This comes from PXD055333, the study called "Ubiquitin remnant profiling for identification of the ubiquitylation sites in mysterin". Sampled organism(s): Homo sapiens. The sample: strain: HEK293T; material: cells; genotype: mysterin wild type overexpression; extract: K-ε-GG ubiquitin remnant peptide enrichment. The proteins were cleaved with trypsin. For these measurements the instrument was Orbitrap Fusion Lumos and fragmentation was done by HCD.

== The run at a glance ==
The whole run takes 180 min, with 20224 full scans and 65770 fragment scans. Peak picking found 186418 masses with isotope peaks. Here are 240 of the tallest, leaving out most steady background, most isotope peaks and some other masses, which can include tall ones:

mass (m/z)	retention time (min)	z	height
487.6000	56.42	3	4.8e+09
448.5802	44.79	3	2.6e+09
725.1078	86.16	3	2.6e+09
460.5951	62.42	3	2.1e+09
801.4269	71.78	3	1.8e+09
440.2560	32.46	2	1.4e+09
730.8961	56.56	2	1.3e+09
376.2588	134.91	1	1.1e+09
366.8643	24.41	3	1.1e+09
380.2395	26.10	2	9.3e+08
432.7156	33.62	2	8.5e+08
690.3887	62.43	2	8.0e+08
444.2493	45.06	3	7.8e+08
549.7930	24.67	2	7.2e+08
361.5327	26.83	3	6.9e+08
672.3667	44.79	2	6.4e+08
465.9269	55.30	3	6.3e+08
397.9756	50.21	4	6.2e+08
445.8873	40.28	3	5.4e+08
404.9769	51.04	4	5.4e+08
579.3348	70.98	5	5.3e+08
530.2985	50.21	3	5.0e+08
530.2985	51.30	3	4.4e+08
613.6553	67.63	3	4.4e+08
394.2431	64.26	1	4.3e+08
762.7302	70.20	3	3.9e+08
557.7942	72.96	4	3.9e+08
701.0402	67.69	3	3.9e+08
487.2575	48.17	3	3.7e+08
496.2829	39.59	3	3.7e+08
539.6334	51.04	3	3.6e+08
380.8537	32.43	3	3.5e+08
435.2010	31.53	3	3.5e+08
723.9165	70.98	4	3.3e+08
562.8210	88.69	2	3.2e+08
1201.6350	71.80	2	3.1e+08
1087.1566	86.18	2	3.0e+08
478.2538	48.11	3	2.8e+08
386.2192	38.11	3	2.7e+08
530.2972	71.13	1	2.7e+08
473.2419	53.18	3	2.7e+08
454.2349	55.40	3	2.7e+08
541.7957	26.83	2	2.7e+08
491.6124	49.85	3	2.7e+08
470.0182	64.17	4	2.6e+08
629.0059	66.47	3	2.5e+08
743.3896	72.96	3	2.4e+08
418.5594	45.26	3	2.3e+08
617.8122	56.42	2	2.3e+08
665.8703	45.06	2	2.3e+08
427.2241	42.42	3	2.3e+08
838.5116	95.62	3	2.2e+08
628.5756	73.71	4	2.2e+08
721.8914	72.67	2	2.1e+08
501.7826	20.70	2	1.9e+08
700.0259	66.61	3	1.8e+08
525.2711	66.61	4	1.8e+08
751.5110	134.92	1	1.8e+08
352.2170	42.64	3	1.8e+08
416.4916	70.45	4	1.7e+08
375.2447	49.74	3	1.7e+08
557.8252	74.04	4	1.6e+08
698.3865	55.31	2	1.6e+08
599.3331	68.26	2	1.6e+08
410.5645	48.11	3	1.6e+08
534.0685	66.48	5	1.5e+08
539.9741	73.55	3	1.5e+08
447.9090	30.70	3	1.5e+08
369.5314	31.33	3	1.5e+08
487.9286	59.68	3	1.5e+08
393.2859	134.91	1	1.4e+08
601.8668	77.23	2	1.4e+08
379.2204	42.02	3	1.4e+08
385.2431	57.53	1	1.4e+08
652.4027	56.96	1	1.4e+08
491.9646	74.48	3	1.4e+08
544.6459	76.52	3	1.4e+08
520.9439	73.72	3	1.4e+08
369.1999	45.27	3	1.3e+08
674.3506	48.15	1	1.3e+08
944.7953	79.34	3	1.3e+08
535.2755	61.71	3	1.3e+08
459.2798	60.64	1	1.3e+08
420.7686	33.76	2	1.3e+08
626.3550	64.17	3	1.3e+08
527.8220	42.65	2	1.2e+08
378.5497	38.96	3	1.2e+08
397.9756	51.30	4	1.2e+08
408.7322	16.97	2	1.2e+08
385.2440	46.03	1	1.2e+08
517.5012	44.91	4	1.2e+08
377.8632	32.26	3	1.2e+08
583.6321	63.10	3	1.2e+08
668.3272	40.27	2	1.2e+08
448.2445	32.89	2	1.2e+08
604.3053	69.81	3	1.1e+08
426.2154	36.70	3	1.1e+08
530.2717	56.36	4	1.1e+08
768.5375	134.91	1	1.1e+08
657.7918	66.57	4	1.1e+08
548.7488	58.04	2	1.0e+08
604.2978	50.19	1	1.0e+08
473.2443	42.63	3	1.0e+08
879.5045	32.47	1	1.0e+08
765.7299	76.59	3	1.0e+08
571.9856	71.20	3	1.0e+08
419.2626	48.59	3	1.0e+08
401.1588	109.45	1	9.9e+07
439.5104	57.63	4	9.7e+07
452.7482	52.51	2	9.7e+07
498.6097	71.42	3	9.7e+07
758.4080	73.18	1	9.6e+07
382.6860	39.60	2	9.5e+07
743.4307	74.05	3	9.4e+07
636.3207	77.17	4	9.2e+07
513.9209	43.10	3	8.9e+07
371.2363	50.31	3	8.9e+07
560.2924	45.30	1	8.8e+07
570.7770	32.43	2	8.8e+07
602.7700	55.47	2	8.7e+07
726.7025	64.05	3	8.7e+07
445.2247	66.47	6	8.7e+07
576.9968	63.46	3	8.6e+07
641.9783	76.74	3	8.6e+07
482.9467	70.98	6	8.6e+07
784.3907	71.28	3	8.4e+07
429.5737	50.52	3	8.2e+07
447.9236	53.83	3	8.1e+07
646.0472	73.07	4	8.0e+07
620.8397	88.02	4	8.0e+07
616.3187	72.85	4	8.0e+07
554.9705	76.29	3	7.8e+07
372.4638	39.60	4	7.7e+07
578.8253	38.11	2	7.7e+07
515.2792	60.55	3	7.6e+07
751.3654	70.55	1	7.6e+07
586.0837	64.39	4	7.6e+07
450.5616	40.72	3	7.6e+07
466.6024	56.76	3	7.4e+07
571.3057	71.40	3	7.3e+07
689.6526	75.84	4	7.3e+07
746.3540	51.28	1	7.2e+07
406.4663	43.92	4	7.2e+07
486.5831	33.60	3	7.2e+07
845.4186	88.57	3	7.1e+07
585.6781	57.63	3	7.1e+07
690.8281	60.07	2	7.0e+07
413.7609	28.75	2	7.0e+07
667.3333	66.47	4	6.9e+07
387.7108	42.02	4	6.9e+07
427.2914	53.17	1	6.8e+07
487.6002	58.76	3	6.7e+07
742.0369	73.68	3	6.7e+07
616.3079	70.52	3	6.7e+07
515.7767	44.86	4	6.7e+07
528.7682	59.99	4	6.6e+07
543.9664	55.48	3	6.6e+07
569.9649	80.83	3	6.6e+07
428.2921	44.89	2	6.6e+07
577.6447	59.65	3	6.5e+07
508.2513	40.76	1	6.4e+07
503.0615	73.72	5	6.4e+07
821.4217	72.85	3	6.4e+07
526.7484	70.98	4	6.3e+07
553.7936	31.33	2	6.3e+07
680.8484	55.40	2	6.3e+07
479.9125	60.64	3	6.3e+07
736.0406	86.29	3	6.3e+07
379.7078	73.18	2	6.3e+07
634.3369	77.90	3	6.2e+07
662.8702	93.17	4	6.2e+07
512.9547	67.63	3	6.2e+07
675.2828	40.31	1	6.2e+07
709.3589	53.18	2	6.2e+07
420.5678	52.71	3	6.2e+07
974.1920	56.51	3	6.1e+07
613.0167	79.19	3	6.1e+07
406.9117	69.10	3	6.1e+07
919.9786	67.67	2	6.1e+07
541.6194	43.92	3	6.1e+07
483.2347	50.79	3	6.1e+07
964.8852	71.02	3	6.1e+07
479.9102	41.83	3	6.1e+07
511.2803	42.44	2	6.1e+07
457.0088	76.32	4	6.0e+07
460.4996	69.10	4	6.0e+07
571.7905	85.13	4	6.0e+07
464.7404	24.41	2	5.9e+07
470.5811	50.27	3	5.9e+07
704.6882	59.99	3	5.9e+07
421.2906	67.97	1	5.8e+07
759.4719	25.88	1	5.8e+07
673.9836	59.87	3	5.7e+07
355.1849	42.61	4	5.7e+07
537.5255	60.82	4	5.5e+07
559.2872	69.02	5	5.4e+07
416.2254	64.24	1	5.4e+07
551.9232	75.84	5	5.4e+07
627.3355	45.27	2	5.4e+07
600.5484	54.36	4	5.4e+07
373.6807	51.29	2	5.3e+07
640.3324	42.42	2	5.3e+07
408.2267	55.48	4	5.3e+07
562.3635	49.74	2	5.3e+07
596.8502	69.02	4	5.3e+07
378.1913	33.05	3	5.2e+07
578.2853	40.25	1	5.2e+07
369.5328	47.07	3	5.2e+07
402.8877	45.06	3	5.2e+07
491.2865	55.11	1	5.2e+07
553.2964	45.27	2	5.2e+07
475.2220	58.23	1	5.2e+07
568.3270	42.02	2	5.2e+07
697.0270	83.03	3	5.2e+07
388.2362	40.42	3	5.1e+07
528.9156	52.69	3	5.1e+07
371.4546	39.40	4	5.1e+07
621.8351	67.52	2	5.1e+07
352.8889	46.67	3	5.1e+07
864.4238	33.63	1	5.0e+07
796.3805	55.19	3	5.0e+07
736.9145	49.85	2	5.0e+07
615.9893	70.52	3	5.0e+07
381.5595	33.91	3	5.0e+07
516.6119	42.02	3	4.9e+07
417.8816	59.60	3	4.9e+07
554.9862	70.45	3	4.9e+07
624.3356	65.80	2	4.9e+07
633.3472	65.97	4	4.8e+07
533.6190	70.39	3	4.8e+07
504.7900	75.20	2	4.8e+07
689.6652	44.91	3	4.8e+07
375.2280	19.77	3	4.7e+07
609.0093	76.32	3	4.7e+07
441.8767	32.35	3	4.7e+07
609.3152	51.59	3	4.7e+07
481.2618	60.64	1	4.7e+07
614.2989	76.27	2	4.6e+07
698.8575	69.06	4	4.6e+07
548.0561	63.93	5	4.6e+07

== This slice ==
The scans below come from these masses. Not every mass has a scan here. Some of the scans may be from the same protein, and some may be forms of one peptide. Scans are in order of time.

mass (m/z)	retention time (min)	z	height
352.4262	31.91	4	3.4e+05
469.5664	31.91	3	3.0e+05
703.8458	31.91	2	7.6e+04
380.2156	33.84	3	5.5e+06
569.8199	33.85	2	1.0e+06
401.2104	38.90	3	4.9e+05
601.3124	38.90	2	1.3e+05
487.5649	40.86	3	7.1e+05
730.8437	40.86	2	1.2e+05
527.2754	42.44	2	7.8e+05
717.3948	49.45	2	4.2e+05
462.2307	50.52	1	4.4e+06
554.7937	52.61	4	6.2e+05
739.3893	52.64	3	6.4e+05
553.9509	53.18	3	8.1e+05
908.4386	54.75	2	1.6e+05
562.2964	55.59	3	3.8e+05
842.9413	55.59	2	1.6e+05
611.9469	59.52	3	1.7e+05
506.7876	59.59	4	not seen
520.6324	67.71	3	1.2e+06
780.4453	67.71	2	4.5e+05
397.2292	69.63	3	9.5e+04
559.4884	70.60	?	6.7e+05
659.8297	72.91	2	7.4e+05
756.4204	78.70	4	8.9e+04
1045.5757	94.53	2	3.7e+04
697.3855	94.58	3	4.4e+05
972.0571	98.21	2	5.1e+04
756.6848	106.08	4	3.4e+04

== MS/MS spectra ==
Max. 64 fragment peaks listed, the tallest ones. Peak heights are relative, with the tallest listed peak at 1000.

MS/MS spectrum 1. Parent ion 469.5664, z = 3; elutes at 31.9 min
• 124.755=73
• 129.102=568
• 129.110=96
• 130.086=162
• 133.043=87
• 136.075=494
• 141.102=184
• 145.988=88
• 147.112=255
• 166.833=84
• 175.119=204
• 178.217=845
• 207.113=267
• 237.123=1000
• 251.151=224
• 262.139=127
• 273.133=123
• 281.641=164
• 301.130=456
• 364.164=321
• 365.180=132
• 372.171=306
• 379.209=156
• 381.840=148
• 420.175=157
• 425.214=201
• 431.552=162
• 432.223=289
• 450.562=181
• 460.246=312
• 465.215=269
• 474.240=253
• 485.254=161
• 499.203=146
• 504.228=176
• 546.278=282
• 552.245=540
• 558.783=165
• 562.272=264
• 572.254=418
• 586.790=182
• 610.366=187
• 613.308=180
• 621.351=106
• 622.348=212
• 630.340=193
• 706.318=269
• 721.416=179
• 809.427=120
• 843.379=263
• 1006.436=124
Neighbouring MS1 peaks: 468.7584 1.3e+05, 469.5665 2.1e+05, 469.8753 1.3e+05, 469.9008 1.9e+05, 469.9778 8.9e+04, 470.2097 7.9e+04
Explained peaks: 129.102 is y1-H2O, 130.086 is y1-NH3, 133.043 is imm(C(cam)), 136.075 is imm(Y), 147.112 is y1, 207.113 is a2, 364.164 is y3, 372.171 is b3, 379.209 is internal HLQ, 465.215 is y4, 485.254 is b4, 552.245 is y5, 586.790 is y9²⁺, 613.308 is b5, 621.351 is internal HLQK[GG]
Peptide matches:
1) AYHLQK[GG]STC[Carbamidomethyl]GK [99%]
From: Large ribosomal subunit protein eL37 (RPL37, P61927)

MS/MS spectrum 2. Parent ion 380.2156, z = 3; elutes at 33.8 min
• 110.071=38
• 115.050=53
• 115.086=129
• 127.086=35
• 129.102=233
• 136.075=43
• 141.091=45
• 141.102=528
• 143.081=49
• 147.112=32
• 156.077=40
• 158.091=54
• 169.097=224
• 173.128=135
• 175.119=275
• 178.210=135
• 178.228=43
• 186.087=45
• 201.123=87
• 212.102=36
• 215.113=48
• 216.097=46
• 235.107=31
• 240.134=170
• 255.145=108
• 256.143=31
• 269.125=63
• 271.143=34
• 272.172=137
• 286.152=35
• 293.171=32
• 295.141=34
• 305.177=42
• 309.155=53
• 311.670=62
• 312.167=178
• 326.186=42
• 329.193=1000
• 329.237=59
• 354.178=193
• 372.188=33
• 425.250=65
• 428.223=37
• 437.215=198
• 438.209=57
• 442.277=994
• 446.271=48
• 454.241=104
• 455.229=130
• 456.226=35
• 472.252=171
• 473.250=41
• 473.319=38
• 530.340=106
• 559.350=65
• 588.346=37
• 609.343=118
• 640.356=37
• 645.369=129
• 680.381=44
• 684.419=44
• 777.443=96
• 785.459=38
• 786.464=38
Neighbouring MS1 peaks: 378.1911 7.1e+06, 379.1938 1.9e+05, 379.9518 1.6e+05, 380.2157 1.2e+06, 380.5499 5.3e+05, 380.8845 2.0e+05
Explained peaks: 115.086 is internal AA-CO, 141.102 is a2, 143.081 is internal AA, 158.091 is y1-NH3, 169.097 is b2, 175.119 is y1, 186.087 is internal AN, 216.097 is internal NT, 240.134 is b3, 255.145 is y2-NH3, 272.172 is y2, 312.167 is y3-NH3, 329.193 is y3, 354.178 is b4, 425.250 is y4-NH3, 437.215 is b5-H2O, 442.277 is y4, 455.229 is b5, 684.419 is y5, 785.459 is y6, 786.464 is y6 iso1
Peptide matches:
1) PAANTK[GG]IGPR [99%]
From: Small ribosomal subunit protein eS8 (RPS8, P62241)

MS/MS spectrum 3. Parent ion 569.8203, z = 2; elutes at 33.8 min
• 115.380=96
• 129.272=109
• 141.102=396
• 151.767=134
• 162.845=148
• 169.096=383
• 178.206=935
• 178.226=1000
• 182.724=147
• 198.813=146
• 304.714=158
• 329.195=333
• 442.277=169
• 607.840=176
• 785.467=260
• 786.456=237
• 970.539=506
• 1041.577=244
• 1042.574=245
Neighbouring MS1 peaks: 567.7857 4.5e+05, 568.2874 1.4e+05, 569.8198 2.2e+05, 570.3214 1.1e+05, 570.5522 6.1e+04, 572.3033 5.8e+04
The same neutral mass as scan 2, in a different charge state and at about the same time. Recurring here: scan 2's b2, y3, y4 and y6.
Explained peaks: 141.102 is a2, 169.096 is b2, 329.195 is y3, 442.277 is y4, 785.467 is y6, 970.539 is y8, 1041.577 is y9, 1042.574 is y9 iso1
Peptide matches:
1) PAANTK[GG]IGPR [99%]
From: Small ribosomal subunit protein eS8 (RPS8, P62241)

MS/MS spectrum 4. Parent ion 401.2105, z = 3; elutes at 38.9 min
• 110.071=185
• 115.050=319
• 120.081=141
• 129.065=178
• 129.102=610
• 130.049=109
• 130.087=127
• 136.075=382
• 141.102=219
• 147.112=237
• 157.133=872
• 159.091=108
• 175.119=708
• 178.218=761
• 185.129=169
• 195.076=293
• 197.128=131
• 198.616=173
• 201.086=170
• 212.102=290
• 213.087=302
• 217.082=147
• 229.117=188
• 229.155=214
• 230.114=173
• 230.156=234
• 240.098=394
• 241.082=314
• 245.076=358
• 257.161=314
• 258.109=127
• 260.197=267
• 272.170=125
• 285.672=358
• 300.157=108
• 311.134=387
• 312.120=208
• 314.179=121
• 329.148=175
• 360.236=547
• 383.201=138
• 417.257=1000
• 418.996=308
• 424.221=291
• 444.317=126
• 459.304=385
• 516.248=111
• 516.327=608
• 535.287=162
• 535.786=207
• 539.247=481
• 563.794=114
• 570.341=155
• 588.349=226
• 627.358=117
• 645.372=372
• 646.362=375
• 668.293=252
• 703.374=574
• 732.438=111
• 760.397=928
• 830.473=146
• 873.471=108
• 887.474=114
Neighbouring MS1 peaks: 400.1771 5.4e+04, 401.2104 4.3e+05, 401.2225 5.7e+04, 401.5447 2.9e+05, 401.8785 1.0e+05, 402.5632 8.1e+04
Explained peaks: 175.119 is y1, 230.114 is a2, 240.098 is b2-H2O, 241.082 is b2-NH3, 258.109 is b2, 300.157 is internal AID, 311.134 is b3-H2O, 312.120 is b3-NH3, 314.179 is y4-H2O²⁺, 329.148 is b3, 417.257 is y2, 424.221 is b4-H2O, 516.327 is y3, 539.247 is b5-H2O, 627.358 is y4-H2O, 645.372 is y4, 668.293 is b6-H2O, 760.397 is y5, 873.471 is y6
Peptide matches:
1) QEAIDEVK[GG]R [99%]
From: Rab GTPase-binding effector protein 1 (RABEP1, Q15276)

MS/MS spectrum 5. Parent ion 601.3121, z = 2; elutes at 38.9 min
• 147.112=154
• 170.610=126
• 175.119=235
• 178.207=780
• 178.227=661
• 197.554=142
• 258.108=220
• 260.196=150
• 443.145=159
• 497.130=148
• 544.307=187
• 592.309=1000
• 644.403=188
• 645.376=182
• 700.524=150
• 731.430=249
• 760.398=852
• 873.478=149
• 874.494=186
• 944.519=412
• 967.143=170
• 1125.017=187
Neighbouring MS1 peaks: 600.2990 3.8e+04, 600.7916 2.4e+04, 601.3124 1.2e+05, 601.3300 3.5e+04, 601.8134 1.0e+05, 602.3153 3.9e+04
Same neutral mass as scan 4, at another charge and at about the same time. Recurring here: scan 4's b2, y1, y4, y5 and y6.
Explained peaks: 175.119 is y1, 258.108 is b2, 592.309 is precursor-H2O²⁺, 645.376 is y4, 760.398 is y5, 873.478 is y6, 944.519 is y7
Peptide matches:
1) QEAIDEVK[GG]R [99%]
From: Rab GTPase-binding effector protein 1 (RABEP1, Q15276)

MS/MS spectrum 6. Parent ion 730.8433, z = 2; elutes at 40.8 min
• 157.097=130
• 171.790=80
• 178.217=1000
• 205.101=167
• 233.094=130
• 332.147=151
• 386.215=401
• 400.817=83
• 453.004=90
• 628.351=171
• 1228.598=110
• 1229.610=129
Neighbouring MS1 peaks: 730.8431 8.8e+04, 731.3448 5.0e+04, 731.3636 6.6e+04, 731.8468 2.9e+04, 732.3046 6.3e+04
Explained peaks: 205.101 is a2, 233.094 is b2, 386.215 is y3, 628.351 is y4, 1228.598 is y9, 1229.610 is y9 iso1
Peptide matches:
1) TMEDQDLK[GG]PNR [90%]
From: General transcription factor IIH subunit 2-like protein (GTF2H2C, Q6P1K8) (or a close relative)

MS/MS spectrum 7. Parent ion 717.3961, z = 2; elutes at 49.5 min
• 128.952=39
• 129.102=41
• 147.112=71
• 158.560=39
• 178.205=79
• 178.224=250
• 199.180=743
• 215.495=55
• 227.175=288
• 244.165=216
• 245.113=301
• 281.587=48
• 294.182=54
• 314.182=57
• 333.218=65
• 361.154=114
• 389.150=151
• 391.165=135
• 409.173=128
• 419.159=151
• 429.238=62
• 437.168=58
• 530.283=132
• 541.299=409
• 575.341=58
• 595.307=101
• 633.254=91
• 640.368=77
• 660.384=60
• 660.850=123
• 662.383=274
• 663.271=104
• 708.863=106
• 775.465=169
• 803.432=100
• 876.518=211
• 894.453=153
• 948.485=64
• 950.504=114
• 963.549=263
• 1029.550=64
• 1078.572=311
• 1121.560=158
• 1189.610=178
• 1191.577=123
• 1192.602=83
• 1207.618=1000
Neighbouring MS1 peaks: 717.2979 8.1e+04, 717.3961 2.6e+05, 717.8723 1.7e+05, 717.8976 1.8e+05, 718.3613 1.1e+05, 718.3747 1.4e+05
Explained peaks: 129.102 is y1-H2O, 147.112 is y1, 199.180 is a2, 227.175 is b2, 333.218 is y3, 575.341 is y4, 595.307 is y10-H2O²⁺, 660.850 is y11²⁺, 662.383 is y5, 775.465 is y6, 876.518 is y7, 963.549 is y8, 1078.572 is y9, 1189.610 is y10-H2O, 1207.618 is y10
Peptide matches:
1) LIEDSTLSK[GG]SVK [99%]
From: Ubiquitin carboxyl-terminal hydrolase 24 (USP24, Q9UPU5)

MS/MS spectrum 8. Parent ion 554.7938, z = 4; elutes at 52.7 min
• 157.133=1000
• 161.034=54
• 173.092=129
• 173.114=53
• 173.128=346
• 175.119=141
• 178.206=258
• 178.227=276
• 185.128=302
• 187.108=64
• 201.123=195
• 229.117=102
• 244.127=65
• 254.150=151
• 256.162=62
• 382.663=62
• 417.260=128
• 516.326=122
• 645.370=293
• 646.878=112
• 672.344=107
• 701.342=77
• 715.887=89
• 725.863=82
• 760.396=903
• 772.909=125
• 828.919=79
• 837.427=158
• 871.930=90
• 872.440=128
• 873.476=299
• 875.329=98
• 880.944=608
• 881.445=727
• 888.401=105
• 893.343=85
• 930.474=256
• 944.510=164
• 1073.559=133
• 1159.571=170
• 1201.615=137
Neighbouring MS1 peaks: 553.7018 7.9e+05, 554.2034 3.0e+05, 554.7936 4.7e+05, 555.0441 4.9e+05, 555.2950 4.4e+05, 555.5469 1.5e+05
Relative to scan 4, this peptide measures about 1014.54 Da heavier. The peaks in common include that scan's y1, y2, y3, y4, y5 and y6.
Explained peaks: 157.133 is a2, 173.092 is internal AT, 173.128 is internal TV-CO, 175.119 is y1, 185.128 is b2, 187.108 is internal VS, 201.123 is internal TV, 229.117 is internal ID, 256.162 is b3, 417.260 is y2, 516.326 is y3, 645.370 is y4, 672.344 is b7, 715.887 is y11²⁺, 760.396 is y5, 772.909 is y12²⁺, 828.919 is y13-NH3²⁺, 837.427 is y13²⁺, 871.930 is y14-H2O²⁺, 872.440 is y14-NH3²⁺, 873.476 is y6, 880.944 is y14²⁺, 881.445 is y14²⁺ iso1, 930.474 is y15²⁺, 944.510 is y7, 1073.559 is y8, 1201.615 is y9
Peptide matches:
1) AIATVSENTKQEAIDEVK[GG]R [99%]
From: Rab GTPase-binding effector protein 1 (RABEP1, Q15276)

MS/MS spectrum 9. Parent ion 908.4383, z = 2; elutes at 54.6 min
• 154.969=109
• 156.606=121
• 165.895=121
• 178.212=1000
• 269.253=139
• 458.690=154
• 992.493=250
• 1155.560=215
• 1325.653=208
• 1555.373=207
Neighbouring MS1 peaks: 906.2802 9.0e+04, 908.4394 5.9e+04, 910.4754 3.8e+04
Explained peaks: 992.493 is y7, 1155.560 is y8, 1325.653 is y10
Peptide matches:
1) NTFQGIYSDQK[GG]IC[Carbamidomethyl]K [50%]
2) NTFQGIYSDQKIC[Carbamidomethyl]K[GG] [10%]
The site of the modification is ambiguous.
From: Ubiquitin carboxyl-terminal hydrolase 24 (USP24, Q9UPU5), if the peptide is right

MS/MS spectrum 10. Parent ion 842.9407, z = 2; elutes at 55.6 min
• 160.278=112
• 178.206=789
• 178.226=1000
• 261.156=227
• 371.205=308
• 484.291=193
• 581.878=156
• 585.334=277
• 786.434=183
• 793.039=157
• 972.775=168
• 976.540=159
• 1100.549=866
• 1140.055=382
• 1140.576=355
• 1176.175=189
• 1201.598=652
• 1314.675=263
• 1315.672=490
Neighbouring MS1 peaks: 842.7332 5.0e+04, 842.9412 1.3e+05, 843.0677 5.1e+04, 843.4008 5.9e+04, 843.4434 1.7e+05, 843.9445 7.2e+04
Explained peaks: 261.156 is y2, 371.205 is b3, 484.291 is b4, 585.334 is b5, 1100.549 is y9, 1201.598 is y10, 1314.675 is y11
Peptide matches:
1) GAK[GG]LTPEEEEILNK [90%]
From: Small ribosomal subunit protein eS8 (RPS8, P62241)

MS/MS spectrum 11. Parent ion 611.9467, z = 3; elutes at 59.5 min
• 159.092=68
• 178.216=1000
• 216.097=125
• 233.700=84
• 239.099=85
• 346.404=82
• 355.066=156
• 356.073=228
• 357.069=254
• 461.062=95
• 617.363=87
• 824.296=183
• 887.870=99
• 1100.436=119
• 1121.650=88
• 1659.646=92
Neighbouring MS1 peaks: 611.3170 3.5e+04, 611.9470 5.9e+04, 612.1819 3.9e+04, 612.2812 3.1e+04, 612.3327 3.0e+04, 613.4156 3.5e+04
Explained peaks: 216.097 is b2, 824.296 is y6, 1100.436 is y8
Peptide matches:
1) SQYIK[GG]YLC[Carbamidomethyl]C[Carbamidomethyl]DDVR [90%]
From: Ras-associated and pleckstrin homology domains-containing protein 1 (RAPH1, Q70E73)

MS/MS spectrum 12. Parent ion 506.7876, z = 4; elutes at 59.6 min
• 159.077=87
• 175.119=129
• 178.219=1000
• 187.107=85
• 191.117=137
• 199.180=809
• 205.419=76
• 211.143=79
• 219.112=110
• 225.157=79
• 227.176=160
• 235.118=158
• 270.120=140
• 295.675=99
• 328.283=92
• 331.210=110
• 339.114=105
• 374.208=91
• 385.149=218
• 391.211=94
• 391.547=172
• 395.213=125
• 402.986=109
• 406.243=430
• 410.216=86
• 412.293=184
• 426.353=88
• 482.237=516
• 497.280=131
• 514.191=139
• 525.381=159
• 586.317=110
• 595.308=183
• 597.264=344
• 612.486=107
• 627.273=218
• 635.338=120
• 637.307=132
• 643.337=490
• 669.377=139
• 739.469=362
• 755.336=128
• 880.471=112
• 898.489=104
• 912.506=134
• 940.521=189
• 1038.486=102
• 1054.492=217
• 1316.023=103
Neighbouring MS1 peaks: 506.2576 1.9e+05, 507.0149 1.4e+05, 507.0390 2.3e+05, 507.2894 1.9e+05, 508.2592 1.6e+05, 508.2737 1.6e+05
Explained peaks: 175.119 is y1, 225.157 is b2-NH3, 412.293 is b4, 482.237 is y4, 525.381 is b5, 597.264 is y5, 643.337 is y10²⁺, 739.469 is b7
Peptide matches:
1) KLVAIVDPHIK[GG]VDSGYR [90%]
From: Neutral alpha-glucosidase AB (GANAB, Q14697)

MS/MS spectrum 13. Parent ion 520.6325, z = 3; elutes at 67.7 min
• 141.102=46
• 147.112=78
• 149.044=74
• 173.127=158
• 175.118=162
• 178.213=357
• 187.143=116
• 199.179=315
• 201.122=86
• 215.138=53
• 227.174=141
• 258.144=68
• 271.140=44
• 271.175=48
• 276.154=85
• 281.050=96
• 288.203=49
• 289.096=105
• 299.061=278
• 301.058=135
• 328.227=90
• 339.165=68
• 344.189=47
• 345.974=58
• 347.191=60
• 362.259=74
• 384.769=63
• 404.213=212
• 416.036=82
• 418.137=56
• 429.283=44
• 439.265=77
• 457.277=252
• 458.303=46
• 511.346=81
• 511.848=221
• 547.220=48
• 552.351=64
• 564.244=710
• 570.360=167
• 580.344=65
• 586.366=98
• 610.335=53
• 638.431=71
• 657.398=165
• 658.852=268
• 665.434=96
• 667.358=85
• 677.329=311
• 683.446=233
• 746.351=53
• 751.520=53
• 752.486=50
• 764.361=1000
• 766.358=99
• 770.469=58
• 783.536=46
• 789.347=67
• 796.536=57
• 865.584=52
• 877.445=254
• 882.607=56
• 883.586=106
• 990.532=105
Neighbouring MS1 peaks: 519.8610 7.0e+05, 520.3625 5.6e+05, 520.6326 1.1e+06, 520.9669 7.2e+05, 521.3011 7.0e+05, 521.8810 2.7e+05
Explained peaks: 147.112 is y1, 173.127 is internal LS-CO, 187.143 is internal TL-CO, 199.179 is a2, 201.122 is internal LS, 215.138 is internal TL, 227.174 is b2, 258.144 is y2-H2O, 276.154 is y2, 289.096 is internal C[Carbamidomethyl]GA, 339.165 is y6²⁺, 344.189 is internal K[GG]T, 347.191 is y3, 404.213 is y4, 418.137 is internal C[Carbamidomethyl]GAE, 439.265 is internal IK[GG]T-H2O, 457.277 is internal IK[GG]T, 547.220 is y5-NH3, 552.351 is b4-H2O, 564.244 is y5, 570.360 is b4, 658.852 is y11-NH3²⁺, 665.434 is b5-H2O, 667.358 is y11²⁺, 677.329 is y6, 683.446 is b5, 746.351 is y7-H2O, 764.361 is y7, 796.536 is b6, 877.445 is y8, 990.532 is y9
Peptide matches:
1) LIK[GG]TLLSLC[Carbamidomethyl]GAEK [99%]
From: Ubiquitin carboxyl-terminal hydrolase 24 (USP24, Q9UPU5)

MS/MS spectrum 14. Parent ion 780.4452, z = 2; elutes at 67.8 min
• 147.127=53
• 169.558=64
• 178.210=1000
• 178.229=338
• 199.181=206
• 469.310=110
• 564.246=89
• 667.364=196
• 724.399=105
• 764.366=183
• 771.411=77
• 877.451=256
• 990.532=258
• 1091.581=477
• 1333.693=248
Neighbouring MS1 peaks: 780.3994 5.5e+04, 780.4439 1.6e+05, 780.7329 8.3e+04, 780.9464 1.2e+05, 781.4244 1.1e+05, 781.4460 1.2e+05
Same neutral mass as scan 13, at another charge and at about the same time. Recurring here: that scan's y5, y7, y8, y9 and y11²⁺.
Explained peaks: 199.181 is a2, 469.310 is b3, 564.246 is y5, 667.364 is y11²⁺, 764.366 is y7, 877.451 is y8, 990.532 is y9, 1091.581 is y10
Peptide matches:
1) LIK[GG]TLLSLC[Carbamidomethyl]GAEK [99%]
From: Ubiquitin carboxyl-terminal hydrolase 24 (USP24, Q9UPU5)

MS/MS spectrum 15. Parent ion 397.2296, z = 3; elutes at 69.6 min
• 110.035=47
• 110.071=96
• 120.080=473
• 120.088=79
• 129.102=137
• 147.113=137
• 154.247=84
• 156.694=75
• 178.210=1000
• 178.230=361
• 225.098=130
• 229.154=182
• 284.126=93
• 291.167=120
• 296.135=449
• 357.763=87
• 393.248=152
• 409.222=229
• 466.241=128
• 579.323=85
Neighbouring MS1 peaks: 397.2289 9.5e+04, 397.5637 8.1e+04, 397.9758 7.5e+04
Explained peaks: 110.071 is imm(H), 120.080 is imm(F), 129.102 is y1-H2O, 147.113 is y1, 225.098 is b2, 229.154 is y2-NH3, 296.135 is b3, 393.248 is y3, 409.222 is b4
Peptide matches:
1) SHAIFQIFVK [99%]
From: Kinesin-like protein KIF18B (KIF18B, Q86Y91)

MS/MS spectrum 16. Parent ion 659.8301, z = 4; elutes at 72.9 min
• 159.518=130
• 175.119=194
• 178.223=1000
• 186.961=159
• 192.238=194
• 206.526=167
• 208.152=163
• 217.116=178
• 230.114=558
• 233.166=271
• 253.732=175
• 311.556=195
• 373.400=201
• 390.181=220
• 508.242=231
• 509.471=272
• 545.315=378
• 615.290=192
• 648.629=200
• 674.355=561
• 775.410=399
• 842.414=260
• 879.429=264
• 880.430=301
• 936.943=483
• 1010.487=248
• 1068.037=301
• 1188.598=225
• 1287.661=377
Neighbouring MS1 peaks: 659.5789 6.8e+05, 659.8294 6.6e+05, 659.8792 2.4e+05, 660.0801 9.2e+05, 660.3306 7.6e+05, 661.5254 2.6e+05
Explained peaks: none made
Peptide matches: unidentified

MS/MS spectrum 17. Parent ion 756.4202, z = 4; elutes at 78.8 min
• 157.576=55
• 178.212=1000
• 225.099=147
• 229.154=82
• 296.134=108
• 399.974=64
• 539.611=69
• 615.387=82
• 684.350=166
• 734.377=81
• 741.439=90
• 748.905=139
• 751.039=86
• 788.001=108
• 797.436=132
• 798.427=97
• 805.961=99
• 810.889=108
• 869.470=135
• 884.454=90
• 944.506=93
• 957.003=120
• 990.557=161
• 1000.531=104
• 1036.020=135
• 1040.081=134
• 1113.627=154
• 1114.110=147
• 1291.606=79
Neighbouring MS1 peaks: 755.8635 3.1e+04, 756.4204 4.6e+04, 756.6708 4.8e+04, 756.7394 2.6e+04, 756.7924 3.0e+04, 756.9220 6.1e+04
Explained peaks: 225.099 is b2, 296.134 is b3, 615.387 is y6, 684.350 is b6, 741.439 is y14²⁺, 797.436 is b7, 944.506 is b8, 990.557 is y17²⁺, 1040.081 is y18²⁺, 1113.627 is y19²⁺
Peptide matches:
1) SHAIFQIFVK[GG]QQDRVPGLTQAVQVAK [90%]
From: Kinesin-like protein KIF18B (KIF18B, Q86Y91)

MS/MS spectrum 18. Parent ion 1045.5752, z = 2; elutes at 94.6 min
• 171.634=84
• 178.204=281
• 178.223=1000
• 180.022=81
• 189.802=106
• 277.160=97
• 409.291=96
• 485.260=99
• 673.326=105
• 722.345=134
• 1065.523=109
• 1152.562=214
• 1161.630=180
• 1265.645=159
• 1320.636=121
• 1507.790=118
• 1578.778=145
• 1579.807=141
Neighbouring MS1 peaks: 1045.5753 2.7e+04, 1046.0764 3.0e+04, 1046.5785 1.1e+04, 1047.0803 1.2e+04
Explained peaks: 722.345 is y6, 1065.523 is y8, 1152.562 is y9, 1265.645 is y10, 1507.790 is y12, 1578.778 is y13
Peptide matches:
1) VVSIIAELLSTK[GG]TDMVEK [90%]
From: Unconventional myosin-Id (MYO1D, O94832)

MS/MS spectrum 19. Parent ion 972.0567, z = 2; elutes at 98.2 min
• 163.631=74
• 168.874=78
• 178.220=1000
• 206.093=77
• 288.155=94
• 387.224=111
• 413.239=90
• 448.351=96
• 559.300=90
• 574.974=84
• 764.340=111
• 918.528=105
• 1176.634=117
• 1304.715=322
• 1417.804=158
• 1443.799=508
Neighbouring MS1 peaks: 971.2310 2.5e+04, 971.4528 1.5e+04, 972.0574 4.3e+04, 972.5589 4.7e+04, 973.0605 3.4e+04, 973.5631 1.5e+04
Explained peaks: 413.239 is b4, 918.528 is y8, 1304.715 is y11, 1417.804 is y12
Peptide matches:
1) GIIELLGSK[GG]LSLDELTK [75%]
2) GIIELLGSKLSLDELTK[GG] [15%]
The site of the modification is ambiguous.
From: Ubiquitin carboxyl-terminal hydrolase 24 (USP24, Q9UPU5)

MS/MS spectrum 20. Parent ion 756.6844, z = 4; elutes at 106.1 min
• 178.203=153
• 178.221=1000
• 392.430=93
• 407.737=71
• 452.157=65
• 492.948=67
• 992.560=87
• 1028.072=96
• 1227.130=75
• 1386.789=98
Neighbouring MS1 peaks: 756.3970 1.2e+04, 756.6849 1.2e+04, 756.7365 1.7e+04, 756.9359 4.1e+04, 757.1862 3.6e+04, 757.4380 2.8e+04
Explained peaks: 992.560 is y17²⁺, 1028.072 is y18²⁺, 1386.789 is y12
Peptide matches:
1) VLLSVAC[Carbamidomethyl]ILAQEQLVVGVADKDLLK[GG]SK [30%]
2) VLLSVAC[Carbamidomethyl]ILAQEQLVVGVADK[GG]DLLKSK [25%]
The site of the modification is ambiguous.
From: Bifunctional coenzyme A synthase (COASY, Q13057), if the peptide is right

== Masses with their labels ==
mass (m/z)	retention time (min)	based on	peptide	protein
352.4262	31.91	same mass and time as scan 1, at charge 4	AYHLQK[GG]STC[Carbamidomethyl]GK	RPL37
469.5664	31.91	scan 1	AYHLQK[GG]STC[Carbamidomethyl]GK	RPL37
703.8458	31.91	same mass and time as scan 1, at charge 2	AYHLQK[GG]STC[Carbamidomethyl]GK	RPL37
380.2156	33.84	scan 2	PAANTK[GG]IGPR	RPS8
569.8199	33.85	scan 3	PAANTK[GG]IGPR	RPS8
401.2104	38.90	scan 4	QEAIDEVK[GG]R	RABEP1
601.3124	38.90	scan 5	QEAIDEVK[GG]R	RABEP1
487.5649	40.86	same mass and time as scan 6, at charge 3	TMEDQDLK[GG]PNR	GTF2H2C (or a close relative)
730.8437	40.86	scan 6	TMEDQDLK[GG]PNR	GTF2H2C (or a close relative)
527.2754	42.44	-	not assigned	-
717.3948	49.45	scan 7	LIEDSTLSK[GG]SVK	USP24
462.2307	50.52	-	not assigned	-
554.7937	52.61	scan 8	AIATVSENTKQEAIDEVK[GG]R	RABEP1
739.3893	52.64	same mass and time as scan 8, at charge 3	AIATVSENTKQEAIDEVK[GG]R	RABEP1
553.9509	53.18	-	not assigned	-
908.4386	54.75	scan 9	NTFQGIYSDQK[GG]IC[Carbamidomethyl]K (uncertain)	USP24, if the peptide is right
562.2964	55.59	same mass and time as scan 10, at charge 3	GAK[GG]LTPEEEEILNK	RPS8
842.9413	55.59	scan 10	GAK[GG]LTPEEEEILNK	RPS8
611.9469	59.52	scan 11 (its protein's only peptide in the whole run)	SQYIK[GG]YLC[Carbamidomethyl]C[Carbamidomethyl]DDVR	RAPH1 (rests on one peptide)
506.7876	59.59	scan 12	KLVAIVDPHIK[GG]VDSGYR	GANAB
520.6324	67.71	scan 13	LIK[GG]TLLSLC[Carbamidomethyl]GAEK	USP24
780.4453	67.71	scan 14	LIK[GG]TLLSLC[Carbamidomethyl]GAEK	USP24
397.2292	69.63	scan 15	SHAIFQIFVK	KIF18B
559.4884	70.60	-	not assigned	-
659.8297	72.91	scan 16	not assigned	-
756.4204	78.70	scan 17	SHAIFQIFVK[GG]QQDRVPGLTQAVQVAK	KIF18B
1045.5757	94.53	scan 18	VVSIIAELLSTK[GG]TDMVEK	MYO1D
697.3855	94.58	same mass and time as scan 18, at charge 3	VVSIIAELLSTK[GG]TDMVEK	MYO1D
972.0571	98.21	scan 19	GIIELLGSK[GG]LSLDELTK (site uncertain)	USP24
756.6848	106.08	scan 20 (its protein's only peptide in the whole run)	VLLSVAC[Carbamidomethyl]ILAQEQLVVGVADKDLLK[GG]SK (only a guess)	COASY, if the peptide is right (rests on one peptide)

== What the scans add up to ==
- Scans 2, 3 and 10: 2 peptides of Small ribosomal subunit protein eS8 (RPS8, P62241). These scans cover residues 32-41 and 126-139 of its 208 residues.
- Scans 4, 5 and 8: 2 peptides of Rab GTPase-binding effector protein 1 (RABEP1, Q15276). These scans cover residues 90-108 of its 862 residues.
- Scans 7, 13, 14 and 19: 3 peptides of Ubiquitin carboxyl-terminal hydrolase 24 (USP24, Q9UPU5). These scans cover residues 413-424, 461-477 and 1572-1584 of its 2620 residues. Scan 9 may belong here too.
- Scans 15 and 17: 2 peptides of Kinesin-like protein KIF18B (KIF18B, Q86Y91). These scans cover residues 224-249 of its 852 residues.